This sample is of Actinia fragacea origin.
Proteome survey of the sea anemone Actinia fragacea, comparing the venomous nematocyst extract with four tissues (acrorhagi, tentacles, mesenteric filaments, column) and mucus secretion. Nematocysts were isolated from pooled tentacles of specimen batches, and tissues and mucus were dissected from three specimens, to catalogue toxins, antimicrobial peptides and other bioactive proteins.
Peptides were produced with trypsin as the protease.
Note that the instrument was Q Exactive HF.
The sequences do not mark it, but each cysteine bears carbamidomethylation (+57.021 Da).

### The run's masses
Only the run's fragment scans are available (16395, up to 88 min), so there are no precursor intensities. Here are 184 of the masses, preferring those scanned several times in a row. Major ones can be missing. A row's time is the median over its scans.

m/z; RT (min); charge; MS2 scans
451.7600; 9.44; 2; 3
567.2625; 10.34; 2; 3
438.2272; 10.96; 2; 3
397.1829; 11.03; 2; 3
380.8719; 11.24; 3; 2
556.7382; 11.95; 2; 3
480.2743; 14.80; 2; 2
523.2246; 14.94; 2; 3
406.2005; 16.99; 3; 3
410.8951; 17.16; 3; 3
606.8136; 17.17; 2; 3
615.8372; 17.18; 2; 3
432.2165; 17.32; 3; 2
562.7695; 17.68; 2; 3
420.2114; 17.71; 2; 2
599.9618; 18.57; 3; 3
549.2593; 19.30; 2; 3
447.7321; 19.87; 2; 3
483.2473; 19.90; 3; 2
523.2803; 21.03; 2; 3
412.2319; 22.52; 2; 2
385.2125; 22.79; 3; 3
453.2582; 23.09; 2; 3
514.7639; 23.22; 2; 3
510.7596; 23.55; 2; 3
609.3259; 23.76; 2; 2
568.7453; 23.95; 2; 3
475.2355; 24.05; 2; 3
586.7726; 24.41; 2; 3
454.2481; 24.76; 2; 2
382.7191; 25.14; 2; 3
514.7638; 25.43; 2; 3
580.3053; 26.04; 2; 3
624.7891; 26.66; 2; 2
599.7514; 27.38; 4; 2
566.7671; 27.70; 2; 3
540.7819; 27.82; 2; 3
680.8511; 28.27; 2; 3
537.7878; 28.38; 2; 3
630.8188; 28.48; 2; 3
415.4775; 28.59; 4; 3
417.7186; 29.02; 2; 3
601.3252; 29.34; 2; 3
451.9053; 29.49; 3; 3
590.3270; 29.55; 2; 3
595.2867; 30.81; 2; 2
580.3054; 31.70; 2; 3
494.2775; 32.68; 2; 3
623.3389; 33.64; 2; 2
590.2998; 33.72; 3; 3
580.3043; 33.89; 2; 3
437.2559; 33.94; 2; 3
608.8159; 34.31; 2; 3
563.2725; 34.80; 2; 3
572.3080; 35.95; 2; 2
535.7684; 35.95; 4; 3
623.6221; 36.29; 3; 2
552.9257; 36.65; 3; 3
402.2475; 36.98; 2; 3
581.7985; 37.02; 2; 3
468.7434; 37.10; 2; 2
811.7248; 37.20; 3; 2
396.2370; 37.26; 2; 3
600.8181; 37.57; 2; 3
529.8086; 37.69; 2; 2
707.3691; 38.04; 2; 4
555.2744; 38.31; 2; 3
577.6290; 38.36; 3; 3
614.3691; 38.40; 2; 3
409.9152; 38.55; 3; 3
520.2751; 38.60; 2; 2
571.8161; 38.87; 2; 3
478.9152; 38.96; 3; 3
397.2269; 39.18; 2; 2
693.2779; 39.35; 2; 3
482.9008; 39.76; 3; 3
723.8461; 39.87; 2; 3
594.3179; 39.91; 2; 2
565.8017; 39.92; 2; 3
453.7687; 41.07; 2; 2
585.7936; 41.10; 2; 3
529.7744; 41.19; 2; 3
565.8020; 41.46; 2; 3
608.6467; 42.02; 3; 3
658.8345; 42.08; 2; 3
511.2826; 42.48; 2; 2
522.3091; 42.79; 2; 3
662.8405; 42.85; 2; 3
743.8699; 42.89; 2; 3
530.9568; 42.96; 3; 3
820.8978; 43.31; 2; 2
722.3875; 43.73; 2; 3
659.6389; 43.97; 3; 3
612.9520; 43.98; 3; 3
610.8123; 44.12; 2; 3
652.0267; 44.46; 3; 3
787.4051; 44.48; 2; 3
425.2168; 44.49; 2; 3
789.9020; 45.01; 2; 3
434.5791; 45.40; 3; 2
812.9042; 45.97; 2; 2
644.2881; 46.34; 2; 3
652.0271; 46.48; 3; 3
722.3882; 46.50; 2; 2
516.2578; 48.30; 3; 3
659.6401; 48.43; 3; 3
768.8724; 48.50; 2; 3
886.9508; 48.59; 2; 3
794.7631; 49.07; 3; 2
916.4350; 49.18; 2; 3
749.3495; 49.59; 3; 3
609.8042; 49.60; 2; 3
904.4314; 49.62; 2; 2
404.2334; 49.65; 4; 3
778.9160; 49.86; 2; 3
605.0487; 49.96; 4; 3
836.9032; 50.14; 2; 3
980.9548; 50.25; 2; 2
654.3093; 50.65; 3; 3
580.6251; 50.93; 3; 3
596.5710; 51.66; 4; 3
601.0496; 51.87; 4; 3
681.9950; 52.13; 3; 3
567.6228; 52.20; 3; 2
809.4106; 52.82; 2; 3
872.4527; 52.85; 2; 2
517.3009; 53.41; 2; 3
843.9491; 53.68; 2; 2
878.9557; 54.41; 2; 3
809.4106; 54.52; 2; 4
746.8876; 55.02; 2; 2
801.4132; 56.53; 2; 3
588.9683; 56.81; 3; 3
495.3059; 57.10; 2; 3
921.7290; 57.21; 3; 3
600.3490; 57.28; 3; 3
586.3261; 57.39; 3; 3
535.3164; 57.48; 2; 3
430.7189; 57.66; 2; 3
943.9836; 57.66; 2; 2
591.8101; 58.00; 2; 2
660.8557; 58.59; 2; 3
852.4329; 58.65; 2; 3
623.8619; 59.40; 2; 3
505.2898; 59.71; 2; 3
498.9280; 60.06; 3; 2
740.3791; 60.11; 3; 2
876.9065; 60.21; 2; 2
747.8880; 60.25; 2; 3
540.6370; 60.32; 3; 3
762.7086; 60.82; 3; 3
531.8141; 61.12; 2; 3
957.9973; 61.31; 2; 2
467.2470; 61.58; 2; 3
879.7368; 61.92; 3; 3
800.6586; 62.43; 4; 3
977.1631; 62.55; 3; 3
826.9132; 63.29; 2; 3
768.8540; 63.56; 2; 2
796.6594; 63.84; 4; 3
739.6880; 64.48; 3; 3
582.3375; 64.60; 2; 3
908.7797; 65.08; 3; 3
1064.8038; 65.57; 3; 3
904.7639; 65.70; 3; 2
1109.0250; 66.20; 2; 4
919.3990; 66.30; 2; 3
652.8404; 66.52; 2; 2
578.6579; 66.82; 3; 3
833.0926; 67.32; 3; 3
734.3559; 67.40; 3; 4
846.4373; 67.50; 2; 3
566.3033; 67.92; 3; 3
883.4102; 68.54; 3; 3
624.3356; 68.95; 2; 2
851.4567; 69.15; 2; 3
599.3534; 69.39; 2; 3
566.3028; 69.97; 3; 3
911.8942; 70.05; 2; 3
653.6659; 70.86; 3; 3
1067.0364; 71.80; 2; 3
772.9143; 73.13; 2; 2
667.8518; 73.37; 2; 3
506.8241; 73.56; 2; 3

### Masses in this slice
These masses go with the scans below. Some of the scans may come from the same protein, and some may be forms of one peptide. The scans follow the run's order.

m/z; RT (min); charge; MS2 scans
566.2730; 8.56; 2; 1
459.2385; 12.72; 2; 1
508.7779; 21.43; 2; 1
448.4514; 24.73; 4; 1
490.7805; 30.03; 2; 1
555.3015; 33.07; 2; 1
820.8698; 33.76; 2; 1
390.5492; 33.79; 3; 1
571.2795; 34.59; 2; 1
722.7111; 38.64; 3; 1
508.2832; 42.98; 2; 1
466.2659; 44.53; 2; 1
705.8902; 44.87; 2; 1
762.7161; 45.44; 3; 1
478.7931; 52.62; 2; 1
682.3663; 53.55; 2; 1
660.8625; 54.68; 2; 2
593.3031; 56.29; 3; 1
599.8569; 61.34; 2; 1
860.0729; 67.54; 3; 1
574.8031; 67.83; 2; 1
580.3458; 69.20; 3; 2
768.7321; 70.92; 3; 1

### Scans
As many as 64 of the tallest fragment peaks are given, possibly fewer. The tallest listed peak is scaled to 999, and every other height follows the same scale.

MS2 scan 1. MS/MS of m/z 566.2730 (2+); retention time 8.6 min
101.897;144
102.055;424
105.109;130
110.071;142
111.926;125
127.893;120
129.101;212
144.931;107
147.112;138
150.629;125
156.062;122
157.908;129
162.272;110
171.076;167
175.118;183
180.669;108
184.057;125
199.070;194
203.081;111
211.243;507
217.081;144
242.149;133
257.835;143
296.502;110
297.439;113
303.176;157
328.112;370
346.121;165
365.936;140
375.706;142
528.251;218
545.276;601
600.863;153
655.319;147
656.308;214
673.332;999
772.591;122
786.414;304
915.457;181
Best match: ESEIQNQQR (secure)
Annotation:
101.897;144 (?)
102.055;424 (a1)
105.109;130 (?)
110.071;142 (?)
111.926;125 (?)
127.893;120 (?)
129.101;212 (?)
144.931;107 (?)
147.112;138 (?)
150.629;125 (?)
156.062;122 (?)
157.908;129 (?)
162.272;110 (?)
171.076;167 (?)
175.118;183 (y1)
180.669;108 (?)
184.057;125 (?)
199.070;194 (b2-H2O)
203.081;111 (?)
211.243;507 (?)
217.081;144 (b2)
242.149;133 (internal IQ)
257.835;143 (?)
296.502;110 (?)
297.439;113 (?)
303.176;157 (y2)
328.112;370 (b3-H2O)
346.121;165 (b3)
365.936;140 (?)
375.706;142 (?)
528.251;218 (y4-NH3)
545.276;601 (y4)
600.863;153 (?)
655.319;147 (?)
656.308;214 (y5-NH3)
673.332;999 (y5)
772.591;122 (?)
786.414;304 (y6)
915.457;181 (y7)

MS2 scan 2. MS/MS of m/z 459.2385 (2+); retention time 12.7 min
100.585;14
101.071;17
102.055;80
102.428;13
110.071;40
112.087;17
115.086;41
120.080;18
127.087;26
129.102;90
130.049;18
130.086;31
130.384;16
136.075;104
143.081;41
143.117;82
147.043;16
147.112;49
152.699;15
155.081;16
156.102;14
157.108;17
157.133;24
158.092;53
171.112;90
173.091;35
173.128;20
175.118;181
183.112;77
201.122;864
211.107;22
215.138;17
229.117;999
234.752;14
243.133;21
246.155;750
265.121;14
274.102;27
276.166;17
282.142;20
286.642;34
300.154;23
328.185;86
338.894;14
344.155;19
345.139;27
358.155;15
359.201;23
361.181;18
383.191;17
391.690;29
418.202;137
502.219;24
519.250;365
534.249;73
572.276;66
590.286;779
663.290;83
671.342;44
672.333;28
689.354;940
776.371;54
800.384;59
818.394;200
Best match: EVVADQTR (uncertain) / VEVADQTR (outside chance)
The peaks leave doubt about the order of one residue pair.
Annotation under the best match:
100.585;14 (?)
101.071;17 (imm(Q))
102.055;80 (a1)
102.428;13 (?)
110.071;40 (?)
112.087;17 (imm(R-NH3))
115.086;41 (?)
120.080;18 (?)
127.087;26 (?)
129.102;90 (?)
130.049;18 (?)
130.086;31 (?)
130.384;16 (?)
136.075;104 (?)
143.081;41 (?)
143.117;82 (internal VA-CO)
147.043;16 (?)
147.112;49 (?)
152.699;15 (?)
155.081;16 (?)
156.102;14 (?)
157.108;17 (y1-H2O)
157.133;24 (?)
158.092;53 (y1-NH3)
171.112;90 (internal VA)
173.091;35 (?)
173.128;20 (?)
175.118;181 (y1)
183.112;77 (?)
201.122;864 (a2)
211.107;22 (b2-H2O)
215.138;17 (?)
229.117;999 (b2)
234.752;14 (?)
243.133;21 (?)
246.155;750 (?)
265.121;14 (?)
274.102;27 (?)
276.166;17 (y2)
282.142;20 (?)
286.642;34 (y5-H2O 2+)
300.154;23 (?)
328.185;86 (b3)
338.894;14 (?)
344.155;19 (?)
345.139;27 (internal DQT)
358.155;15 (?)
359.201;23 (?)
361.181;18 (?)
383.191;17 (?)
391.690;29 (?)
418.202;137 (?)
502.219;24 (y4-NH3)
519.250;365 (y4)
534.249;73 (?)
572.276;66 (y5-H2O)
590.286;779 (y5)
663.290;83 (?)
671.342;44 (y6-H2O)
672.333;28 (y6-NH3)
689.354;940 (y6)
776.371;54 (?)
800.384;59 (?)
818.394;200 (?)

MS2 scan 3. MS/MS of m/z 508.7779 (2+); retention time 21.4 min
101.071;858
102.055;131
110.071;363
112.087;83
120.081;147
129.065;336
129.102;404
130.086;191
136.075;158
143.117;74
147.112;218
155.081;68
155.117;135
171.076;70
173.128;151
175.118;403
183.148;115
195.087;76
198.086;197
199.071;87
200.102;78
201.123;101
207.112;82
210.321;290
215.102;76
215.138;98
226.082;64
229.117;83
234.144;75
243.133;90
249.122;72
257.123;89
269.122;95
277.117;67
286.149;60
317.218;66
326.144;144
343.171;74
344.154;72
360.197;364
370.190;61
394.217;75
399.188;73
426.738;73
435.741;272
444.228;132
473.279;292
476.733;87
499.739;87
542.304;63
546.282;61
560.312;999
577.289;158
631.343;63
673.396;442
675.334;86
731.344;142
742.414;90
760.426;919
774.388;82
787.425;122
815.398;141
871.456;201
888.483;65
Best match: GAQSLSLGQR (secure)
Annotation:
101.071;858 (a2)
102.055;131 (?)
110.071;363 (?)
112.087;83 (imm(R-NH3))
120.081;147 (?)
129.065;336 (b2)
129.102;404 (?)
130.086;191 (?)
136.075;158 (?)
143.117;74 (?)
147.112;218 (?)
155.081;68 (?)
155.117;135 (?)
171.076;70 (?)
173.128;151 (internal SL-CO)
175.118;403 (y1)
183.148;115 (?)
195.087;76 (?)
198.086;197 (?)
199.071;87 (?)
200.102;78 (internal AQ)
201.123;101 (internal SL)
207.112;82 (?)
210.321;290 (?)
215.102;76 (?)
215.138;98 (?)
226.082;64 (?)
229.117;83 (?)
234.144;75 (?)
243.133;90 (?)
249.122;72 (?)
257.123;89 (b3)
269.122;95 (?)
277.117;67 (?)
286.149;60 (y2-NH3)
317.218;66 (?)
326.144;144 (b4-H2O)
343.171;74 (y3-NH3)
344.154;72 (b4)
360.197;364 (y3)
370.190;61 (?)
394.217;75 (?)
399.188;73 (?)
426.738;73 (?)
435.741;272 (y8-H2O 2+)
444.228;132 (?)
473.279;292 (y4)
476.733;87 (?)
499.739;87 (?)
542.304;63 (y5-H2O)
546.282;61 (?)
560.312;999 (y5)
577.289;158 (?)
631.343;63 (?)
673.396;442 (y6)
675.334;86 (?)
731.344;142 (?)
742.414;90 (y7-H2O)
760.426;919 (y7)
774.388;82 (?)
787.425;122 (?)
815.398;141 (?)
871.456;201 (y8-NH3)
888.483;65 (y8)

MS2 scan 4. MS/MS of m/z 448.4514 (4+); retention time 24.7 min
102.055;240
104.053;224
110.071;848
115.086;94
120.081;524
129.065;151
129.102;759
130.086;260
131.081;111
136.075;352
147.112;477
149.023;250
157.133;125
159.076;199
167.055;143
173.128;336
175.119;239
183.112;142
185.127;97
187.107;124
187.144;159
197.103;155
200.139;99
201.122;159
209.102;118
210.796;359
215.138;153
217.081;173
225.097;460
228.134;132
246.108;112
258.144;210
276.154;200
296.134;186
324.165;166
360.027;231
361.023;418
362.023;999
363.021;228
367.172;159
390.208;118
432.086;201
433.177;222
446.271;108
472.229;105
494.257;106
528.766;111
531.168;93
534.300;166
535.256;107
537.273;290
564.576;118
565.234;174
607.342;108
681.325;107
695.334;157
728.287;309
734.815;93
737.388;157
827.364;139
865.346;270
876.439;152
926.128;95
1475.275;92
Best match: VSHAASELMHYCEEK (secure)
Annotation:
102.055;240 (imm(E))
104.053;224 (imm(M))
110.071;848 (imm(H))
115.086;94 (?)
120.081;524 (?)
129.065;151 (?)
129.102;759 (y1-H2O)
130.086;260 (y1-NH3)
131.081;111 (?)
136.075;352 (imm(Y))
147.112;477 (y1)
149.023;250 (?)
157.133;125 (?)
159.076;199 (?)
167.055;143 (?)
173.128;336 (?)
175.119;239 (?)
183.112;142 (?)
185.127;97 (?)
187.107;124 (b2)
187.144;159 (?)
197.103;155 (?)
200.139;99 (?)
201.122;159 (?)
209.102;118 (?)
210.796;359 (?)
215.138;153 (?)
217.081;173 (?)
225.097;460 (?)
228.134;132 (?)
246.108;112 (?)
258.144;210 (y2-H2O)
276.154;200 (y2)
296.134;186 (internal SHA)
324.165;166 (b3)
360.027;231 (?)
361.023;418 (?)
362.023;999 (?)
363.021;228 (?)
367.172;159 (internal SHAA)
390.208;118 (?)
432.086;201 (?)
433.177;222 (y6 2+)
446.271;108 (?)
472.229;105 (?)
494.257;106 (?)
528.766;111 (?)
531.168;93 (?)
534.300;166 (?)
535.256;107 (b6-H2O)
537.273;290 (?)
564.576;118 (y14 3+)
565.234;174 (?)
607.342;108 (?)
681.325;107 (?)
695.334;157 (?)
728.287;309 (y5)
734.815;93 (?)
737.388;157 (?)
827.364;139 (?)
865.346;270 (y6)
876.439;152 (?)
926.128;95 (?)
1475.275;92 (?)

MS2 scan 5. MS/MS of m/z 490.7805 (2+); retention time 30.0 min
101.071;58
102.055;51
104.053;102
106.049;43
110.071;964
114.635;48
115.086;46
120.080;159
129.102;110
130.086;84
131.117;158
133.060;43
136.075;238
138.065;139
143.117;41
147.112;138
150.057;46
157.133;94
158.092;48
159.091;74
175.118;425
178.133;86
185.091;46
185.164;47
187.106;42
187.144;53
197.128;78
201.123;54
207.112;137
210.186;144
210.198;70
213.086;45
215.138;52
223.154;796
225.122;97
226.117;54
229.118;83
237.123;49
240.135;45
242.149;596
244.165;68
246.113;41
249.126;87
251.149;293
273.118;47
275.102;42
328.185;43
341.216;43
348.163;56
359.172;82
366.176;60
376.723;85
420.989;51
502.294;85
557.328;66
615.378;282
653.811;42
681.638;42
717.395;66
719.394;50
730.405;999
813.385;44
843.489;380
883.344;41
Best match: HIDIVLDR (secure)
Annotation:
101.071;58 (?)
102.055;51 (?)
104.053;102 (?)
106.049;43 (?)
110.071;964 (imm(H))
114.635;48 (?)
115.086;46 (?)
120.080;159 (?)
129.102;110 (?)
130.086;84 (?)
131.117;158 (?)
133.060;43 (?)
136.075;238 (?)
138.065;139 (?)
143.117;41 (?)
147.112;138 (?)
150.057;46 (?)
157.133;94 (?)
158.092;48 (y1-NH3)
159.091;74 (?)
175.118;425 (y1)
178.133;86 (?)
185.091;46 (?)
185.164;47 (?)
187.106;42 (?)
187.144;53 (?)
197.128;78 (?)
201.123;54 (internal ID-CO)
207.112;137 (?)
210.186;144 (?)
210.198;70 (?)
213.086;45 (?)
215.138;52 (?)
223.154;796 (a2)
225.122;97 (?)
226.117;54 (?)
229.118;83 (internal ID)
237.123;49 (?)
240.135;45 (b4 2+)
242.149;596 (?)
244.165;68 (?)
246.113;41 (?)
249.126;87 (?)
251.149;293 (b2)
273.118;47 (y2-NH3)
275.102;42 (?)
328.185;43 (internal DIV)
341.216;43 (?)
348.163;56 (b3-H2O)
359.172;82 (?)
366.176;60 (b3)
376.723;85 (?)
420.989;51 (?)
502.294;85 (y4)
557.328;66 (?)
615.378;282 (y5)
653.811;42 (?)
681.638;42 (?)
717.395;66 (?)
719.394;50 (?)
730.405;999 (y6)
813.385;44 (?)
843.489;380 (y7)
883.344;41 (?)

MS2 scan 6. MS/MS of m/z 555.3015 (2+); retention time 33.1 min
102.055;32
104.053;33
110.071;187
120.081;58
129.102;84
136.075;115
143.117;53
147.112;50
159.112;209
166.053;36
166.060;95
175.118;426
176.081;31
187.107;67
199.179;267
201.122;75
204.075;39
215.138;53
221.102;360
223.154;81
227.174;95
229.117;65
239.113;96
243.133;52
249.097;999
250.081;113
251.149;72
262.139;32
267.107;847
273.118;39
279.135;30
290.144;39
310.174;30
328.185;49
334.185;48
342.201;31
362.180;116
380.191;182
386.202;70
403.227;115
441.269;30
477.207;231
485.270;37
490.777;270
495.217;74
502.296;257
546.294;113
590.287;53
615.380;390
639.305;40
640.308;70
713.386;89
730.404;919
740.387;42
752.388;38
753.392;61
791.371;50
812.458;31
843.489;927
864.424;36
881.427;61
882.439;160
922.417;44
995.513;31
Against scan 5, the neutral mass is about 129.04 Da heavier. Recurring here: scan 5's y1, y4, y5, y6 and y7. Shifted by that mass: scan 5's b2 to 380.191 (b3 here), b3 to 495.217 (b4 here).
Best match: EHIDIVLDR (secure)
Annotation:
102.055;32 (a1)
104.053;33 (?)
110.071;187 (imm(H))
120.081;58 (?)
129.102;84 (?)
136.075;115 (?)
143.117;53 (?)
147.112;50 (?)
159.112;209 (?)
166.053;36 (?)
166.060;95 (?)
175.118;426 (y1)
176.081;31 (?)
187.107;67 (?)
199.179;267 (?)
201.122;75 (internal ID-CO)
204.075;39 (?)
215.138;53 (?)
221.102;360 (?)
223.154;81 (internal HI-CO)
227.174;95 (?)
229.117;65 (internal ID)
239.113;96 (a2)
243.133;52 (?)
249.097;999 (b2-H2O)
250.081;113 (?)
251.149;72 (internal HI)
262.139;32 (?)
267.107;847 (b2)
273.118;39 (y2-NH3)
279.135;30 (?)
290.144;39 (y2)
310.174;30 (?)
328.185;49 (internal DIV)
334.185;48 (?)
342.201;31 (internal IDI)
362.180;116 (b3-H2O)
380.191;182 (b3)
386.202;70 (y3-NH3)
403.227;115 (y3)
441.269;30 (internal IDIV)
477.207;231 (b4-H2O)
485.270;37 (y4-NH3)
490.777;270 (y8 2+)
495.217;74 (b4)
502.296;257 (y4)
546.294;113 (p-H2O 2+)
590.287;53 (b5-H2O)
615.380;390 (y5)
639.305;40 (?)
640.308;70 (?)
713.386;89 (y6-NH3)
730.404;919 (y6)
740.387;42 (?)
752.388;38 (?)
753.392;61 (?)
791.371;50 (?)
812.458;31 (?)
843.489;927 (y7)
864.424;36 (?)
881.427;61 (?)
882.439;160 (?)
922.417;44 (?)
995.513;31 (?)

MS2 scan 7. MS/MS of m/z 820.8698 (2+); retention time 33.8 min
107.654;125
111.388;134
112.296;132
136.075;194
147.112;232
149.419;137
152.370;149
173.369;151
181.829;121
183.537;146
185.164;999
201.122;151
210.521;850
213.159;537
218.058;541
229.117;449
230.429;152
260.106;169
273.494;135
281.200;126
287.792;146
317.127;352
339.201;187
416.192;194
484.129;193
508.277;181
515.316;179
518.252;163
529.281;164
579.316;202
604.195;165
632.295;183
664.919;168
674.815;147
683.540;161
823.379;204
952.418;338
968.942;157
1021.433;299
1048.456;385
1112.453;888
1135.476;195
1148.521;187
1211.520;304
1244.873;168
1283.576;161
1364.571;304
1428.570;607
Best match: IVGCVCEEDATM[+15.9949]IK (secure)
Annotation:
107.654;125 (?)
111.388;134 (?)
112.296;132 (?)
136.075;194 (?)
147.112;232 (y1)
149.419;137 (?)
152.370;149 (?)
173.369;151 (?)
181.829;121 (?)
183.537;146 (?)
185.164;999 (a2)
201.122;151 (?)
210.521;850 (?)
213.159;537 (b2)
218.058;541 (?)
229.117;449 (?)
230.429;152 (?)
260.106;169 (?)
273.494;135 (?)
281.200;126 (?)
287.792;146 (?)
317.127;352 (internal VGC)
339.201;187 (?)
416.192;194 (internal VGCV)
484.129;193 (?)
508.277;181 (y4)
515.316;179 (y5-CH4SO)
518.252;163 (?)
529.281;164 (b5)
579.316;202 (y5)
604.195;165 (?)
632.295;183 (?)
664.919;168 (?)
674.815;147 (?)
683.540;161 (?)
823.379;204 (y7)
952.418;338 (y8)
968.942;157 (?)
1021.433;299 (?)
1048.456;385 (y9-CH4SO)
1112.453;888 (y9)
1135.476;195 (?)
1148.521;187 (?)
1211.520;304 (y10)
1244.873;168 (?)
1283.576;161 (?)
1364.571;304 (y12-CH4SO)
1428.570;607 (y12)

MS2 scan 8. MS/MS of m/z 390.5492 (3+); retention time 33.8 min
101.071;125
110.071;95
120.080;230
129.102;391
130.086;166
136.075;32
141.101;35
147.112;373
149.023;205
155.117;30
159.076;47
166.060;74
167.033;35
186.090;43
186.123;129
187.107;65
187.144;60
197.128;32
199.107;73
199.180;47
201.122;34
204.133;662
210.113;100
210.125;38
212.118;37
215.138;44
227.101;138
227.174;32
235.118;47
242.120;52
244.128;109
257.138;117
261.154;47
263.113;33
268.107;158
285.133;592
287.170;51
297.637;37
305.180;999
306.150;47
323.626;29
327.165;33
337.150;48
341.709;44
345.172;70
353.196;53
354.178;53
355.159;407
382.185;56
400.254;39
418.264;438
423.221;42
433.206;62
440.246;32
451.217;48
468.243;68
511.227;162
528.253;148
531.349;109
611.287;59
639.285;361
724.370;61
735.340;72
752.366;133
Best match: FHPEQLITGK (secure)
Annotation:
101.071;125 (imm(Q))
110.071;95 (imm(H))
120.080;230 (imm(F))
129.102;391 (y1-H2O)
130.086;166 (y1-NH3)
136.075;32 (?)
141.101;35 (?)
147.112;373 (y1)
149.023;205 (?)
155.117;30 (?)
159.076;47 (internal TG)
166.060;74 (?)
167.033;35 (?)
186.090;43 (?)
186.123;129 (y2-H2O)
187.107;65 (y2-NH3)
187.144;60 (internal IT-CO)
197.128;32 (internal IT-H2O)
199.107;73 (internal PE-CO)
199.180;47 (internal LI-CO)
201.122;34 (y4-NH3 2+)
204.133;662 (y2)
210.113;100 (?)
210.125;38 (?)
212.118;37 (?)
215.138;44 (internal IT)
227.101;138 (internal PE)
227.174;32 (internal LI)
235.118;47 (internal HP)
242.120;52 (?)
244.128;109 (?)
257.138;117 (a2)
261.154;47 (?)
263.113;33 (?)
268.107;158 (?)
285.133;592 (b2)
287.170;51 (y3-H2O)
297.637;37 (?)
305.180;999 (y3)
306.150;47 (?)
323.626;29 (?)
327.165;33 (?)
337.150;48 (internal PEQ-H2O)
341.709;44 (?)
345.172;70 (?)
353.196;53 (?)
354.178;53 (?)
355.159;407 (internal PEQ)
382.185;56 (b3)
400.254;39 (y4-H2O)
418.264;438 (y4)
423.221;42 (?)
433.206;62 (?)
440.246;32 (?)
451.217;48 (?)
468.243;68 (internal PEQL)
511.227;162 (b4)
528.253;148 (?)
531.349;109 (y5)
611.287;59 (a5)
639.285;361 (b5)
724.370;61 (a6)
735.340;72 (b6-NH3)
752.366;133 (b6)

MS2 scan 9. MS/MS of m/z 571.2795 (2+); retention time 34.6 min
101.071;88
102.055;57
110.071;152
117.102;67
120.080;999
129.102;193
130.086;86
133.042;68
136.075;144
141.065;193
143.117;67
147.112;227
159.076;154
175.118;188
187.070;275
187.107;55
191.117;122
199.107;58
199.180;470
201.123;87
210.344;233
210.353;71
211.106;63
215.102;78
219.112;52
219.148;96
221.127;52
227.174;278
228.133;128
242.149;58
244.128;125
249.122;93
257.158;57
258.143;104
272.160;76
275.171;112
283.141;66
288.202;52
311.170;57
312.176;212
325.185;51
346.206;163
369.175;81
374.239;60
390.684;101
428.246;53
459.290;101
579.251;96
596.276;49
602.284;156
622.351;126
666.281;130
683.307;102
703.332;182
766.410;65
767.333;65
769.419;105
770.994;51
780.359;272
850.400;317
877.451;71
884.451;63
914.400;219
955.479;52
Best match: ADADFYIAQK (secure)
Annotation:
101.071;88 (imm(Q))
102.055;57 (?)
110.071;152 (?)
117.102;67 (?)
120.080;999 (imm(F))
129.102;193 (y1-H2O)
130.086;86 (y1-NH3)
133.042;68 (?)
136.075;144 (imm(Y))
141.065;193 (?)
143.117;67 (?)
147.112;227 (y1)
159.076;154 (a2)
175.118;188 (?)
187.070;275 (b2)
187.107;55 (?)
191.117;122 (?)
199.107;58 (?)
199.180;470 (?)
201.123;87 (?)
210.344;233 (?)
210.353;71 (?)
211.106;63 (?)
215.102;78 (?)
219.112;52 (?)
219.148;96 (?)
221.127;52 (?)
227.174;278 (?)
228.133;128 (?)
242.149;58 (?)
244.128;125 (?)
249.122;93 (?)
257.158;57 (y2-H2O)
258.143;104 (y2-NH3)
272.160;76 (?)
275.171;112 (y2)
283.141;66 (?)
288.202;52 (?)
311.170;57 (?)
312.176;212 (?)
325.185;51 (?)
346.206;163 (y3)
369.175;81 (?)
374.239;60 (?)
390.684;101 (?)
428.246;53 (?)
459.290;101 (y4)
579.251;96 (?)
596.276;49 (?)
602.284;156 (?)
622.351;126 (y5)
666.281;130 (?)
683.307;102 (?)
703.332;182 (?)
766.410;65 (?)
767.333;65 (?)
769.419;105 (y6)
770.994;51 (?)
780.359;272 (?)
850.400;317 (?)
877.451;71 (?)
884.451;63 (y7)
914.400;219 (?)
955.479;52 (y8)

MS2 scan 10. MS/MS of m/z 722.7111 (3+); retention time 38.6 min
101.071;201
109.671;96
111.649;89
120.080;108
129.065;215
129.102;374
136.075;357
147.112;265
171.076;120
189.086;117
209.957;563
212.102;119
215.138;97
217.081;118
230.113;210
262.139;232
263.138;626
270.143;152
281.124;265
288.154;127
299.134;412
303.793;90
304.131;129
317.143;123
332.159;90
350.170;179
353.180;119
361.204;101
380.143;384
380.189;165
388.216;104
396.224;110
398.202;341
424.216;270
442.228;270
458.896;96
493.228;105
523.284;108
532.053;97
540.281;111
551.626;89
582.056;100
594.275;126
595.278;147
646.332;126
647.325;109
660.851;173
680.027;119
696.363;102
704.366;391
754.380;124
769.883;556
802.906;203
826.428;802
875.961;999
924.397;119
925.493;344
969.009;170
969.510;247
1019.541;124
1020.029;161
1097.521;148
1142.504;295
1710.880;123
Best match: GATSVVLMSHLGRPDGQVVDK (probable)
Annotation:
101.071;201 (a2)
109.671;96 (?)
111.649;89 (?)
120.080;108 (?)
129.065;215 (b2)
129.102;374 (y1-H2O)
136.075;357 (?)
147.112;265 (y1)
171.076;120 (internal TS-H2O)
189.086;117 (internal TS)
209.957;563 (?)
212.102;119 (b3-H2O)
215.138;97 (?)
217.081;118 (?)
230.113;210 (b3)
262.139;232 (y2)
263.138;626 (?)
270.143;152 (internal TSV-H2O)
281.124;265 (?)
288.154;127 (internal TSV)
299.134;412 (b4-H2O)
303.793;90 (?)
304.131;129 (?)
317.143;123 (b4)
332.159;90 (internal LMS)
350.170;179 (?)
353.180;119 (?)
361.204;101 (y3)
380.143;384 (?)
380.189;165 (?)
388.216;104 (?)
396.224;110 (?)
398.202;341 (b5-H2O)
424.216;270 (?)
442.228;270 (internal QVVD)
458.896;96 (?)
493.228;105 (?)
523.284;108 (?)
532.053;97 (?)
540.281;111 (?)
551.626;89 (?)
582.056;100 (?)
594.275;126 (?)
595.278;147 (?)
646.332;126 (?)
647.325;109 (?)
660.851;173 (y12 2+)
680.027;119 (y19 3+)
696.363;102 (?)
704.366;391 (y13 2+)
754.380;124 (?)
769.883;556 (y14 2+)
802.906;203 (?)
826.428;802 (y15 2+)
875.961;999 (y16 2+)
924.397;119 (?)
925.493;344 (y17 2+)
969.009;170 (y18 2+)
969.510;247 (y18 2+ M+1)
1019.541;124 (y19 2+)
1020.029;161 (?)
1097.521;148 (?)
1142.504;295 (?)
1710.880;123 (?)

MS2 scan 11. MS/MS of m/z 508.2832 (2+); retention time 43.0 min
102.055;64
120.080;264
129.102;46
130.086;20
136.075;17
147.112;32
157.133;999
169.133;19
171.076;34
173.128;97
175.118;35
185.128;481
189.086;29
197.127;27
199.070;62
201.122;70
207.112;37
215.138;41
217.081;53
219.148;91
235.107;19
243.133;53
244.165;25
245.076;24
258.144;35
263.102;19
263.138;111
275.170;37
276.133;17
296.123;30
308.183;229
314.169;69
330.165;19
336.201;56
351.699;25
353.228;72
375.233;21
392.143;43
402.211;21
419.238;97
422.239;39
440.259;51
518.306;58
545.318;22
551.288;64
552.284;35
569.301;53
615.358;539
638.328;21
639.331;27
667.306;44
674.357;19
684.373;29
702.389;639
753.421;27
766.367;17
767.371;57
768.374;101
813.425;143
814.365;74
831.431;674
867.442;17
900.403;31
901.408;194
Best match: ALESPVRPF (secure)
Annotation:
102.055;64 (imm(E))
120.080;264 (imm(F))
129.102;46 (?)
130.086;20 (?)
136.075;17 (?)
147.112;32 (?)
157.133;999 (a2)
169.133;19 (internal PV-CO)
171.076;34 (?)
173.128;97 (?)
175.118;35 (?)
185.128;481 (b2)
189.086;29 (internal ES-CO)
197.127;27 (internal PV)
199.070;62 (internal ES-H2O)
201.122;70 (?)
207.112;37 (?)
215.138;41 (internal LE-CO)
217.081;53 (internal ES)
219.148;91 (?)
235.107;19 (?)
243.133;53 (internal LE)
244.165;25 (?)
245.076;24 (?)
258.144;35 (?)
263.102;19 (?)
263.138;111 (y2)
275.170;37 (?)
276.133;17 (?)
296.123;30 (?)
308.183;229 (y5 2+)
314.169;69 (b3)
330.165;19 (internal LES)
336.201;56 (?)
351.699;25 (y6 2+)
353.228;72 (internal PVR)
375.233;21 (?)
392.143;43 (?)
402.211;21 (y3-NH3)
419.238;97 (y3)
422.239;39 (?)
440.259;51 (internal SPVR)
518.306;58 (y4)
545.318;22 (?)
551.288;64 (?)
552.284;35 (?)
569.301;53 (?)
615.358;539 (y5)
638.328;21 (?)
639.331;27 (?)
667.306;44 (?)
674.357;19 (?)
684.373;29 (y6-H2O)
702.389;639 (y6)
753.421;27 (b7)
766.367;17 (?)
767.371;57 (?)
768.374;101 (?)
813.425;143 (y7-H2O)
814.365;74 (?)
831.431;674 (y7)
867.442;17 (?)
900.403;31 (?)
901.408;194 (?)

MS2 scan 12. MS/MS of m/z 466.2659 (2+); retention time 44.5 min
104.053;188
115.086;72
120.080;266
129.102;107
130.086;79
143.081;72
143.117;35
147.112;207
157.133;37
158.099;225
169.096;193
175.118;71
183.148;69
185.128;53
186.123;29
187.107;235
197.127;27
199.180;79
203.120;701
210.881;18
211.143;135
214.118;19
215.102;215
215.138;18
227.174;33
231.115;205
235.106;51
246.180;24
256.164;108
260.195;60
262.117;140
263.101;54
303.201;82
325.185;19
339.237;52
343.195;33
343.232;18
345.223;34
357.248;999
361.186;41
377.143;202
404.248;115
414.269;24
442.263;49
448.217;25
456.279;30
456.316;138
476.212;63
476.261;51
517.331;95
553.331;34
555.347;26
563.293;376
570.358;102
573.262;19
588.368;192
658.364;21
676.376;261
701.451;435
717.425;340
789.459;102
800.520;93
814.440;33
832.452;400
Best match: VDFNVPLK (secure)
Annotation:
104.053;188 (?)
115.086;72 (?)
120.080;266 (imm(F))
129.102;107 (y1-H2O)
130.086;79 (y1-NH3)
143.081;72 (?)
143.117;35 (?)
147.112;207 (y1)
157.133;37 (?)
158.099;225 (?)
169.096;193 (?)
175.118;71 (?)
183.148;69 (?)
185.128;53 (?)
186.123;29 (?)
187.107;235 (a2)
197.127;27 (?)
199.180;79 (?)
203.120;701 (?)
210.881;18 (?)
211.143;135 (?)
214.118;19 (?)
215.102;215 (b2)
215.138;18 (?)
227.174;33 (?)
231.115;205 (?)
235.106;51 (?)
246.180;24 (?)
256.164;108 (?)
260.195;60 (y2)
262.117;140 (?)
263.101;54 (?)
303.201;82 (?)
325.185;19 (?)
339.237;52 (y3-H2O)
343.195;33 (?)
343.232;18 (?)
345.223;34 (?)
357.248;999 (y3)
361.186;41 (internal FNV)
377.143;202 (internal DFN)
404.248;115 (?)
414.269;24 (?)
442.263;49 (?)
448.217;25 (a4)
456.279;30 (?)
456.316;138 (y4)
476.212;63 (b4)
476.261;51 (?)
517.331;95 (?)
553.331;34 (y5-NH3)
555.347;26 (?)
563.293;376 (?)
570.358;102 (y5)
573.262;19 (?)
588.368;192 (?)
658.364;21 (?)
676.376;261 (?)
701.451;435 (?)
717.425;340 (y6)
789.459;102 (?)
800.520;93 (?)
814.440;33 (y7-H2O)
832.452;400 (y7)

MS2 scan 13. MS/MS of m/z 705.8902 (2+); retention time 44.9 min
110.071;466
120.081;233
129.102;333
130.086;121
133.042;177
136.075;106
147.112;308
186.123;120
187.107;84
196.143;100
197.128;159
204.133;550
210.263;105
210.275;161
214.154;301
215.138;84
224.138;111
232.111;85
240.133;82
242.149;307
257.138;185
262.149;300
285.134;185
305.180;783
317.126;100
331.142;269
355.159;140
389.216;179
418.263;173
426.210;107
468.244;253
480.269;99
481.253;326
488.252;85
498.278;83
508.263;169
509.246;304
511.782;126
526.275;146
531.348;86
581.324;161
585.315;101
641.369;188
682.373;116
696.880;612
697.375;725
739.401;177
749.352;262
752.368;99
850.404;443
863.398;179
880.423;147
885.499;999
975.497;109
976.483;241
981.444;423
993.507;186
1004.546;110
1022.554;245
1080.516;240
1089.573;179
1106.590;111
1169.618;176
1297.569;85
Compared with scan 8, this peptide measures about 241.14 Da heavier. Shared peaks include scan 8's y1, y2, y3, y4 and y5. Moved by the same mass: that scan's b2 to 526.275 (b4 here), b4 to 752.368 (b6 here), b5 to 880.423 (b7 here), b6 to 993.507 (b8 here).
Best match: QLFHPEQLITGK (secure)
Annotation:
110.071;466 (imm(H))
120.081;233 (imm(F))
129.102;333 (y1-H2O)
130.086;121 (y1-NH3)
133.042;177 (?)
136.075;106 (?)
147.112;308 (y1)
186.123;120 (y2-H2O)
187.107;84 (y2-NH3)
196.143;100 (?)
197.128;159 (internal IT-H2O)
204.133;550 (y2)
210.263;105 (?)
210.275;161 (?)
214.154;301 (a2)
215.138;84 (internal IT)
224.138;111 (b2-H2O)
232.111;85 (?)
240.133;82 (?)
242.149;307 (b2)
257.138;185 (internal FH-CO)
262.149;300 (?)
285.134;185 (internal FH)
305.180;783 (y3)
317.126;100 (?)
331.142;269 (?)
355.159;140 (internal PEQ)
389.216;179 (b3)
418.263;173 (y4)
426.210;107 (?)
468.244;253 (internal PEQL)
480.269;99 (?)
481.253;326 (?)
488.252;85 (b8-H2O 2+)
498.278;83 (a4)
508.263;169 (b4-H2O)
509.246;304 (b4-NH3)
511.782;126 (y9 2+)
526.275;146 (b4)
531.348;86 (y5)
581.324;161 (internal PEQLI)
585.315;101 (y10 2+)
641.369;188 (?)
682.373;116 (internal PEQLIT)
696.880;612 (p-H2O 2+)
697.375;725 (p-NH3 2+)
739.401;177 (?)
749.352;262 (?)
752.368;99 (b6)
850.404;443 (?)
863.398;179 (b7-NH3)
880.423;147 (b7)
885.499;999 (y8)
975.497;109 (b8-H2O)
976.483;241 (b8-NH3)
981.444;423 (?)
993.507;186 (b8)
1004.546;110 (y9-H2O)
1022.554;245 (y9)
1080.516;240 (?)
1089.573;179 (b9-NH3)
1106.590;111 (b9)
1169.618;176 (y10)
1297.569;85 (?)

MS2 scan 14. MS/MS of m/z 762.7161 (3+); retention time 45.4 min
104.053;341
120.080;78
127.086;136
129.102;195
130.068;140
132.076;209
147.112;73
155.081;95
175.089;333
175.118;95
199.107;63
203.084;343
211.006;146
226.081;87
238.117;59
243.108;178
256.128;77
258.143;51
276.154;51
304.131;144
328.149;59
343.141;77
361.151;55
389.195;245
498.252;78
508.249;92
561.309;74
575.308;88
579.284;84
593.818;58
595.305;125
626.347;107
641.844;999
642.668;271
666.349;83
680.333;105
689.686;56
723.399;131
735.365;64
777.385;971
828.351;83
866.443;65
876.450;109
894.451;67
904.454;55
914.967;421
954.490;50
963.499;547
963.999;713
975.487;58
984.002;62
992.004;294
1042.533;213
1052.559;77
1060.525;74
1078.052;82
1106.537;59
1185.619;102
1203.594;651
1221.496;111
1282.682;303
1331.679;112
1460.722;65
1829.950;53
Best match: MATGPPGTLEKPTEVPTAFGER (secure)
Annotation:
104.053;341 (imm(M))
120.080;78 (imm(F))
127.086;136 (internal GP-CO)
129.102;195 (?)
130.068;140 (?)
132.076;209 (?)
147.112;73 (?)
155.081;95 (internal GP)
175.089;333 (a2)
175.118;95 (y1)
199.107;63 (internal PT)
203.084;343 (b2)
211.006;146 (?)
226.081;87 (?)
238.117;59 (internal TGP-H2O)
243.108;178 (?)
256.128;77 (internal TGP)
258.143;51 (internal EK)
276.154;51 (?)
304.131;144 (b3)
328.149;59 (internal PTE)
343.141;77 (b4-H2O)
361.151;55 (b4)
389.195;245 (y7 2+)
498.252;78 (internal PGTLE)
508.249;92 (y4)
561.309;74 (?)
575.308;88 (?)
579.284;84 (y5)
593.818;58 (?)
595.305;125 (internal PPGTLE)
626.347;107 (internal PGTLEK)
641.844;999 (?)
642.668;271 (?)
666.349;83 (y12 2+)
680.333;105 (y6)
689.686;56 (?)
723.399;131 (?)
735.365;64 (?)
777.385;971 (y7)
828.351;83 (?)
866.443;65 (y16 2+)
876.450;109 (y8)
894.451;67 (?)
904.454;55 (?)
914.967;421 (y17 2+)
954.490;50 (b19-H2O 2+)
963.499;547 (?)
963.999;713 (?)
975.487;58 (?)
984.002;62 (?)
992.004;294 (b20 2+)
1042.533;213 (y20 2+)
1052.559;77 (?)
1060.525;74 (?)
1078.052;82 (y21 2+)
1106.537;59 (y10)
1185.619;102 (?)
1203.594;651 (y11)
1221.496;111 (?)
1282.682;303 (?)
1331.679;112 (y12)
1460.722;65 (y13)
1829.950;53 (?)

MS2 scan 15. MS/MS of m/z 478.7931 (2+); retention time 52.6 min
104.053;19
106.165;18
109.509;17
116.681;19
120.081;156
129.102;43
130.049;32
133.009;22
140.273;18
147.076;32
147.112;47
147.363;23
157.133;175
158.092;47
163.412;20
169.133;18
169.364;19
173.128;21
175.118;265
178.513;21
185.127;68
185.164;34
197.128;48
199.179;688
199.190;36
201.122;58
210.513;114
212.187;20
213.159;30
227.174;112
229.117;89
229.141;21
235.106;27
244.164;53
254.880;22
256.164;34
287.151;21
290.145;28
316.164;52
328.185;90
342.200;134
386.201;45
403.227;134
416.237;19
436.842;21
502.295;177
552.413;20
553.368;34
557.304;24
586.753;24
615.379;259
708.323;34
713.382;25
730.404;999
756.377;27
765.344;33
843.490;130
Best match: LIDLVLDR (secure)
Annotation:
104.053;19 (?)
106.165;18 (?)
109.509;17 (?)
116.681;19 (?)
120.081;156 (?)
129.102;43 (?)
130.049;32 (?)
133.009;22 (?)
140.273;18 (?)
147.076;32 (?)
147.112;47 (?)
147.363;23 (?)
157.133;175 (?)
158.092;47 (y1-NH3)
163.412;20 (?)
169.133;18 (?)
169.364;19 (?)
173.128;21 (?)
175.118;265 (y1)
178.513;21 (?)
185.127;68 (?)
185.164;34 (internal LV-CO)
197.128;48 (?)
199.179;688 (a2)
199.190;36 (?)
201.122;58 (internal ID-CO)
210.513;114 (?)
212.187;20 (?)
213.159;30 (internal LV)
227.174;112 (b2)
229.117;89 (internal ID)
229.141;21 (?)
235.106;27 (?)
244.164;53 (?)
254.880;22 (?)
256.164;34 (?)
287.151;21 (?)
290.145;28 (y2)
316.164;52 (?)
328.185;90 (internal DLV)
342.200;134 (b3)
386.201;45 (y3-NH3)
403.227;134 (y3)
416.237;19 (?)
436.842;21 (?)
502.295;177 (y4)
552.413;20 (?)
553.368;34 (?)
557.304;24 (?)
586.753;24 (?)
615.379;259 (y5)
708.323;34 (?)
713.382;25 (y6-NH3)
730.404;999 (y6)
756.377;27 (?)
765.344;33 (?)
843.490;130 (y7)

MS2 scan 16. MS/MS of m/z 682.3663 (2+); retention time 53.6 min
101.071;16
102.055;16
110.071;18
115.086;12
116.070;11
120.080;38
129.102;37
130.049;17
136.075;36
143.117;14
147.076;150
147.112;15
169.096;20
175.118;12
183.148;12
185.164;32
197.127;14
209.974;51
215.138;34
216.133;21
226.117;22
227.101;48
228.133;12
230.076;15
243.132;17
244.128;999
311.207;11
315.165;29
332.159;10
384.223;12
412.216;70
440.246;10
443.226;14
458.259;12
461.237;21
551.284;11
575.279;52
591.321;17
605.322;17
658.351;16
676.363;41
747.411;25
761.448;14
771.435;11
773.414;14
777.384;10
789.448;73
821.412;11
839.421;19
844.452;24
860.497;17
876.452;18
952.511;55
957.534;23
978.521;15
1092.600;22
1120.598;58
Best match: SKLEFAIYPAPQ (secure)
Annotation:
101.071;16 (imm(Q))
102.055;16 (imm(E))
110.071;18 (?)
115.086;12 (?)
116.070;11 (?)
120.080;38 (imm(F))
129.102;37 (?)
130.049;17 (y1-NH3)
136.075;36 (imm(Y))
143.117;14 (?)
147.076;150 (y1)
147.112;15 (?)
169.096;20 (internal PA)
175.118;12 (?)
183.148;12 (?)
185.164;32 (?)
197.127;14 (?)
209.974;51 (?)
215.138;34 (internal LE-CO)
216.133;21 (b2)
226.117;22 (y2-H2O)
227.101;48 (y2-NH3)
228.133;12 (?)
230.076;15 (?)
243.132;17 (internal LE)
244.128;999 (y2)
311.207;11 (b3-H2O)
315.165;29 (y3)
332.159;10 (internal YPA)
384.223;12 (?)
412.216;70 (y4)
440.246;10 (b4-H2O)
443.226;14 (?)
458.259;12 (b4)
461.237;21 (internal LEFA)
551.284;11 (?)
575.279;52 (y5)
591.321;17 (?)
605.322;17 (b5)
658.351;16 (b6-H2O)
676.363;41 (b6)
747.411;25 (?)
761.448;14 (a7)
771.435;11 (b7-H2O)
773.414;14 (?)
777.384;10 (?)
789.448;73 (b7)
821.412;11 (?)
839.421;19 (?)
844.452;24 (?)
860.497;17 (?)
876.452;18 (?)
952.511;55 (b8)
957.534;23 (?)
978.521;15 (?)
1092.600;22 (a10)
1120.598;58 (b10)

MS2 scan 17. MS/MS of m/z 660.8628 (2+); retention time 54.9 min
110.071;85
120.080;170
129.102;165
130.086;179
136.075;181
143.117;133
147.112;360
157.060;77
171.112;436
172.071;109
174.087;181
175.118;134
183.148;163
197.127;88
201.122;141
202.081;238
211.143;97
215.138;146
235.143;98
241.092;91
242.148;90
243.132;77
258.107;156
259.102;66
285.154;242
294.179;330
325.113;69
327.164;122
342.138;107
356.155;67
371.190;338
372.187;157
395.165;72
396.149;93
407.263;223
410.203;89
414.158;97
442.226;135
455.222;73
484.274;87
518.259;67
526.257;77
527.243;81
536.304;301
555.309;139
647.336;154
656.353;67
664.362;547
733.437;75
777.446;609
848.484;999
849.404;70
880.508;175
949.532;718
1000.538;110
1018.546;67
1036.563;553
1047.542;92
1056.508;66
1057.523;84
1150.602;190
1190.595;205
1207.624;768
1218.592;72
Best match: GLNLSTAQELFK (favoured) / GLNSLTAQELFK (outside chance)
The peaks leave doubt about the order of one residue pair.
Annotation under the best match:
110.071;85 (?)
120.080;170 (imm(F))
129.102;165 (y1-H2O)
130.086;179 (y1-NH3)
136.075;181 (?)
143.117;133 (a2)
147.112;360 (y1)
157.060;77 (?)
171.112;436 (b2)
172.071;109 (?)
174.087;181 (?)
175.118;134 (?)
183.148;163 (?)
197.127;88 (?)
201.122;141 (?)
202.081;238 (?)
211.143;97 (?)
215.138;146 (?)
235.143;98 (?)
241.092;91 (?)
242.148;90 (?)
243.132;77 (?)
258.107;156 (?)
259.102;66 (?)
285.154;242 (b3)
294.179;330 (y2)
325.113;69 (?)
327.164;122 (?)
342.138;107 (?)
356.155;67 (?)
371.190;338 (internal QEL)
372.187;157 (?)
395.165;72 (?)
396.149;93 (?)
407.263;223 (y3)
410.203;89 (?)
414.158;97 (?)
442.226;135 (internal AQEL)
455.222;73 (?)
484.274;87 (?)
518.259;67 (internal QELF)
526.257;77 (?)
527.243;81 (?)
536.304;301 (y4)
555.309;139 (?)
647.336;154 (y5-NH3)
656.353;67 (?)
664.362;547 (y5)
733.437;75 (?)
777.446;609 (?)
848.484;999 (?)
849.404;70 (?)
880.508;175 (?)
949.532;718 (?)
1000.538;110 (?)
1018.546;67 (y9-H2O)
1036.563;553 (y9)
1047.542;92 (?)
1056.508;66 (?)
1057.523;84 (?)
1150.602;190 (y10)
1190.595;205 (?)
1207.624;768 (?)
1218.592;72 (?)

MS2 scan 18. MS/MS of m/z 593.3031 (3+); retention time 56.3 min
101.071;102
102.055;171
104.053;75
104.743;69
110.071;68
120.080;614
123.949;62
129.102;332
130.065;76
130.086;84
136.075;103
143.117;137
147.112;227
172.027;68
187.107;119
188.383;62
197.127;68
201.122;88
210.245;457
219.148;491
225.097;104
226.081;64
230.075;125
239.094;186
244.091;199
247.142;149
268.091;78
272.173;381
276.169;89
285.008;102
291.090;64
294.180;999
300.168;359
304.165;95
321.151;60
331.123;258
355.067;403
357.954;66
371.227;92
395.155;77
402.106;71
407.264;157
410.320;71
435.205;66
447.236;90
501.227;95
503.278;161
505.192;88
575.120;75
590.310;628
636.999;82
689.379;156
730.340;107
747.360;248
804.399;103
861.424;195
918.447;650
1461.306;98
Best match: no confident match

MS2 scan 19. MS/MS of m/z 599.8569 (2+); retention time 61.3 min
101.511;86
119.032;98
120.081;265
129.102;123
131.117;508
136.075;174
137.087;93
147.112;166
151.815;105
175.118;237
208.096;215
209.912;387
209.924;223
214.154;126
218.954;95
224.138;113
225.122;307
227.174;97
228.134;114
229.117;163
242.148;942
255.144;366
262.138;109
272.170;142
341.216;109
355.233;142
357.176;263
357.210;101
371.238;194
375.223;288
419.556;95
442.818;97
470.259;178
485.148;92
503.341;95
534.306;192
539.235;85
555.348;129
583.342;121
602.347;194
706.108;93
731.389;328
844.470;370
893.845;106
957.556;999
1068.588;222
Best match: IQLIENLLDK (secure)
Annotation:
101.511;86 (?)
119.032;98 (?)
120.081;265 (?)
129.102;123 (y1-H2O)
131.117;508 (?)
136.075;174 (?)
137.087;93 (?)
147.112;166 (y1)
151.815;105 (?)
175.118;237 (?)
208.096;215 (?)
209.912;387 (?)
209.924;223 (?)
214.154;126 (a2)
218.954;95 (?)
224.138;113 (b2-H2O)
225.122;307 (b2-NH3)
227.174;97 (internal LI)
228.134;114 (internal NL)
229.117;163 (internal LD)
242.148;942 (b2)
255.144;366 (?)
262.138;109 (y2)
272.170;142 (?)
341.216;109 (internal NLL)
355.233;142 (b3)
357.176;263 (internal IEN)
357.210;101 (y3-H2O)
371.238;194 (?)
375.223;288 (y3)
419.556;95 (?)
442.818;97 (?)
470.259;178 (internal LIEN)
485.148;92 (?)
503.341;95 (?)
534.306;192 (y9-H2O 2+)
539.235;85 (?)
555.348;129 (?)
583.342;121 (?)
602.347;194 (y5)
706.108;93 (?)
731.389;328 (y6)
844.470;370 (y7)
893.845;106 (?)
957.556;999 (y8)
1068.588;222 (y9-NH3)

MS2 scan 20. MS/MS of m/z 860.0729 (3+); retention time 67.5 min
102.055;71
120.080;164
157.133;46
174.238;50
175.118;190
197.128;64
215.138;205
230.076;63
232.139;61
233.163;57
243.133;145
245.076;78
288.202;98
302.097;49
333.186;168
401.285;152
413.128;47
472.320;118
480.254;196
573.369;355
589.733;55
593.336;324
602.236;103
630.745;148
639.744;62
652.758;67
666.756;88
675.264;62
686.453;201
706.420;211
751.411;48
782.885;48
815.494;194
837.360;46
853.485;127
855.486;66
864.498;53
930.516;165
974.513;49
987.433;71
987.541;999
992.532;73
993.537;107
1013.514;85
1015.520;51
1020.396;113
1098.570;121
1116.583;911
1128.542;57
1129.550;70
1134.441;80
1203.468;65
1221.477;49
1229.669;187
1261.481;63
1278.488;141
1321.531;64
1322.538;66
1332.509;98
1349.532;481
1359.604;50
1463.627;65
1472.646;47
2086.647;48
Best match: unassigned

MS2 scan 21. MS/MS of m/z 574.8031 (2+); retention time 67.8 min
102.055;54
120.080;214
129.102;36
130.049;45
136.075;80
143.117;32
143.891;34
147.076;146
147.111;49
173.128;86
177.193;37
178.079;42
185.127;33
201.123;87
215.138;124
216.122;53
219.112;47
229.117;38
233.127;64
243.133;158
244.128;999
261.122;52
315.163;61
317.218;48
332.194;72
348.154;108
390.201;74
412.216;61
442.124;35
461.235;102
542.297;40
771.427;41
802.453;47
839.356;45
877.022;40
Relative to scan 16, the neutral mass is about 215.13 Da lighter. Shared peaks include that scan's y1, y2, y3 and y4. Moved by the same mass: scan 16's b4 to 243.133 (b2 here), b5 to 390.201 (b3 here), b6 to 461.235 (b4 here).
Best match: LEFAIYPAPQ (secure)
Annotation:
102.055;54 (imm(E))
120.080;214 (imm(F))
129.102;36 (?)
130.049;45 (y1-NH3)
136.075;80 (imm(Y))
143.117;32 (?)
143.891;34 (?)
147.076;146 (y1)
147.111;49 (?)
173.128;86 (?)
177.193;37 (?)
178.079;42 (?)
185.127;33 (internal AI)
201.123;87 (?)
215.138;124 (a2)
216.122;53 (?)
219.112;47 (internal FA)
229.117;38 (?)
233.127;64 (internal YP-CO)
243.133;158 (b2)
244.128;999 (y2)
261.122;52 (internal YP)
315.163;61 (y3)
317.218;48 (?)
332.194;72 (internal FAI)
348.154;108 (internal EFA)
390.201;74 (b3)
412.216;61 (y4)
442.124;35 (?)
461.235;102 (b4)
542.297;40 (?)
771.427;41 (?)
802.453;47 (?)
839.356;45 (?)
877.022;40 (?)

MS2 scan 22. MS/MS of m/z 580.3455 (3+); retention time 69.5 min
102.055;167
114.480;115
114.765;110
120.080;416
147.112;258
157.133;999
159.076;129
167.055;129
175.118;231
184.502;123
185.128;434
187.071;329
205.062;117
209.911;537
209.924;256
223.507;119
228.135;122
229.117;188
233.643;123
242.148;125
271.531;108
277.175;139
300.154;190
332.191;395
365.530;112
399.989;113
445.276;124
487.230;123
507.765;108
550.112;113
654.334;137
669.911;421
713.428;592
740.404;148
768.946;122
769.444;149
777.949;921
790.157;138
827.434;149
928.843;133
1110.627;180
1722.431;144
Relative to scan 11, this peptide measures about 723.46 Da heavier. Shared peaks include that scan's b2. Shifted by that mass, divided by the ion's charge: scan 11's y5 2+ to 669.911 (y13 2+ here), y6 2+ to 713.428 (y14 2+ here).
Best match: ALESPVRPFLAILGGAK (probable)
Annotation:
102.055;167 (imm(E))
114.480;115 (?)
114.765;110 (?)
120.080;416 (imm(F))
147.112;258 (y1)
157.133;999 (a2)
159.076;129 (?)
167.055;129 (?)
175.118;231 (?)
184.502;123 (?)
185.128;434 (b2)
187.071;329 (?)
205.062;117 (?)
209.911;537 (?)
209.924;256 (?)
223.507;119 (?)
228.135;122 (internal LGG)
229.117;188 (?)
233.643;123 (?)
242.148;125 (?)
271.531;108 (?)
277.175;139 (?)
300.154;190 (?)
332.191;395 (y4)
365.530;112 (?)
399.989;113 (?)
445.276;124 (y5)
487.230;123 (?)
507.765;108 (?)
550.112;113 (?)
654.334;137 (?)
669.911;421 (y13 2+)
713.428;592 (y14 2+)
740.404;148 (?)
768.946;122 (y15-H2O 2+)
769.444;149 (y15-NH3 2+)
777.949;921 (y15 2+)
790.157;138 (?)
827.434;149 (?)
928.843;133 (?)
1110.627;180 (b10)
1722.431;144 (?)

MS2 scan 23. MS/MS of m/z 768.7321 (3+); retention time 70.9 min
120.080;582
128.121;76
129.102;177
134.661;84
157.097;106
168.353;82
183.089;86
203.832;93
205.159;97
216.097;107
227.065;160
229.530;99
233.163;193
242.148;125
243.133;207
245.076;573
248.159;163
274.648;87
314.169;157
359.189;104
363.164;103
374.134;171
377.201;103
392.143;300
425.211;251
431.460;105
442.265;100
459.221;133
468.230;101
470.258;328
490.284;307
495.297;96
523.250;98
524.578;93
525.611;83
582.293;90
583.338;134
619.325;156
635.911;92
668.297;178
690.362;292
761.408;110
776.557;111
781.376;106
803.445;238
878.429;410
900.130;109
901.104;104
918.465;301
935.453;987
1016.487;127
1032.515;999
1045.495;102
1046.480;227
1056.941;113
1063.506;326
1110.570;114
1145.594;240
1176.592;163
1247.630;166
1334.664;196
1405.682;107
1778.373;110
Best match: GVIEAIGTSAASALQGPIQDSYR (secure)
Annotation:
120.080;582 (?)
128.121;76 (?)
129.102;177 (a2)
134.661;84 (?)
157.097;106 (b2)
168.353;82 (?)
183.089;86 (?)
203.832;93 (?)
205.159;97 (?)
216.097;107 (?)
227.065;160 (?)
229.530;99 (?)
233.163;193 (?)
242.148;125 (internal AIG)
243.133;207 (?)
245.076;573 (?)
248.159;163 (?)
274.648;87 (?)
314.169;157 (internal IEA)
359.189;104 (internal IGTS)
363.164;103 (?)
374.134;171 (?)
377.201;103 (?)
392.143;300 (?)
425.211;251 (y3)
431.460;105 (?)
442.265;100 (a5)
459.221;133 (y8-H2O 2+)
468.230;101 (y8 2+)
470.258;328 (b5)
490.284;307 (?)
495.297;96 (?)
523.250;98 (y9-H2O 2+)
524.578;93 (?)
525.611;83 (?)
582.293;90 (?)
583.338;134 (b6)
619.325;156 (?)
635.911;92 (?)
668.297;178 (y5)
690.362;292 (?)
761.408;110 (?)
776.557;111 (?)
781.376;106 (y6)
803.445;238 (?)
878.429;410 (y7)
900.130;109 (?)
901.104;104 (?)
918.465;301 (?)
935.453;987 (y8)
1016.487;127 (?)
1032.515;999 (?)
1045.495;102 (y9-H2O)
1046.480;227 (y9-NH3)
1056.941;113 (?)
1063.506;326 (y9)
1110.570;114 (b13-H2O)
1145.594;240 (?)
1176.592;163 (y10)
1247.630;166 (y11)
1334.664;196 (y12)
1405.682;107 (y13)
1778.373;110 (?)
Likely also present: EDFINDLAELETK (2+, m/z 768.87): b2 245.076, y2 248.159, y3 377.201, b3 392.143, y4 490.284, y5 619.325, y6 690.362, y7 803.445, y8 918.465, y9 1032.515, y10 1145.594

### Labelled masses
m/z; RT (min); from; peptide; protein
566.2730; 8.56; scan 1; ESEIQNQQR; Guanine nucleotide-binding protein subunit gamma (A0A6P8JEE8)
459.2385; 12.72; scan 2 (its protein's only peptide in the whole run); EVVADQTR (uncertain); FYVE and coiled-coil domain-containing protein 1-like (A0A6P8HER4), if the peptide is right (rests on one peptide)
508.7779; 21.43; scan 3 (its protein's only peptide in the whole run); GAQSLSLGQR; Cytochrome b-c1 complex subunit 7 (A0A6P8HJP9) (rests on one peptide)
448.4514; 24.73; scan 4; VSHAASELMHYCEEK; Guanine nucleotide-binding protein subunit gamma (A0A6P8JEE8)
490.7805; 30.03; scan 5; HIDIVLDR; a variant or close relative of Tubulin alpha chain (A0A6P8HZX0)
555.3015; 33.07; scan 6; EHIDIVLDR; a variant or close relative of Tubulin alpha chain (A0A6P8HZX0)
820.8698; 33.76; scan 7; IVGCVCEEDATM[+15.9949]IK; Cytochrome c oxidase subunit 5B, mitochondrial-like (A0A6P8HW62)
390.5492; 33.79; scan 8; FHPEQLITGK; Tubulin alpha chain (A0A6P8HZX0)
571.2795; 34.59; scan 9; ADADFYIAQK; Erlin-1-like (A0A6P8HAS1)
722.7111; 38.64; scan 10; GATSVVLMSHLGRPDGQVVDK; Phosphoglycerate kinase (A0A6P8IBD6)
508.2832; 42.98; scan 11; ALESPVRPF; Phosphoglycerate kinase (A0A6P8IBD6)
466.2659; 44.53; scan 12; VDFNVPLK; Phosphoglycerate kinase (A0A6P8IBD6)
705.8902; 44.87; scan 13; QLFHPEQLITGK; Tubulin alpha chain (A0A6P8HZX0)
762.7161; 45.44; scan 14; MATGPPGTLEKPTEVPTAFGER; Cytochrome c oxidase subunit 5B, mitochondrial-like (A0A6P8HW62)
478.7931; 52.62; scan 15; LIDLVLDR; Tubulin alpha chain (A0A6P8HZX0)
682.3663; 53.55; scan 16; SKLEFAIYPAPQ; Tubulin alpha chain (A0A6P8HZX0)
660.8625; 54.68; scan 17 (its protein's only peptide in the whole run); GLNLSTAQELFK (uncertain); Alpha-protein kinase 1-like isoform X1 (A0A6P8J5L3), if the peptide is right (rests on one peptide)
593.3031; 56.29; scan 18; no label; -
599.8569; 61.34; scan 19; IQLIENLLDK; Phosphoglycerate kinase (A0A6P8IBD6)
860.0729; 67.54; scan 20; no label; -
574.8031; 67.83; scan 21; LEFAIYPAPQ; Tubulin alpha chain (A0A6P8HZX0)
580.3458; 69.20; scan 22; ALESPVRPFLAILGGAK; Phosphoglycerate kinase (A0A6P8IBD6)
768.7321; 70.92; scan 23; GVIEAIGTSAASALQGPIQDSYR; Enhancer of mRNA-decapping protein 4-like isoform X1 (A0A6P8H813)

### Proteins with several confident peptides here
- Scans 1 and 4: 2 peptides of Guanine nucleotide-binding protein subunit gamma (LOC116308490, A0A6P8JEE8, Actinia tenebrosa). These scans cover residues 8-16 and 32-46 of its 73 residues.
- Scans 5, 6, 8, 13, 15, 16 and 21: 7 peptides of Tubulin alpha chain (LOC116296994, A0A6P8HZX0, Actinia tenebrosa) or of its close relatives.
- Scans 7 and 14: 2 peptides of Cytochrome c oxidase subunit 5B, mitochondrial-like (LOC116293576, A0A6P8HW62, Actinia tenebrosa). These scans cover residues 74-109 of its 139 residues.
- Scans 10, 11, 12, 19 and 22: 5 peptides of Phosphoglycerate kinase (LOC116299999, A0A6P8IBD6, Actinia tenebrosa). These scans cover residues 22-29, 53-73, 198-214 and 219-228 of its 418 residues.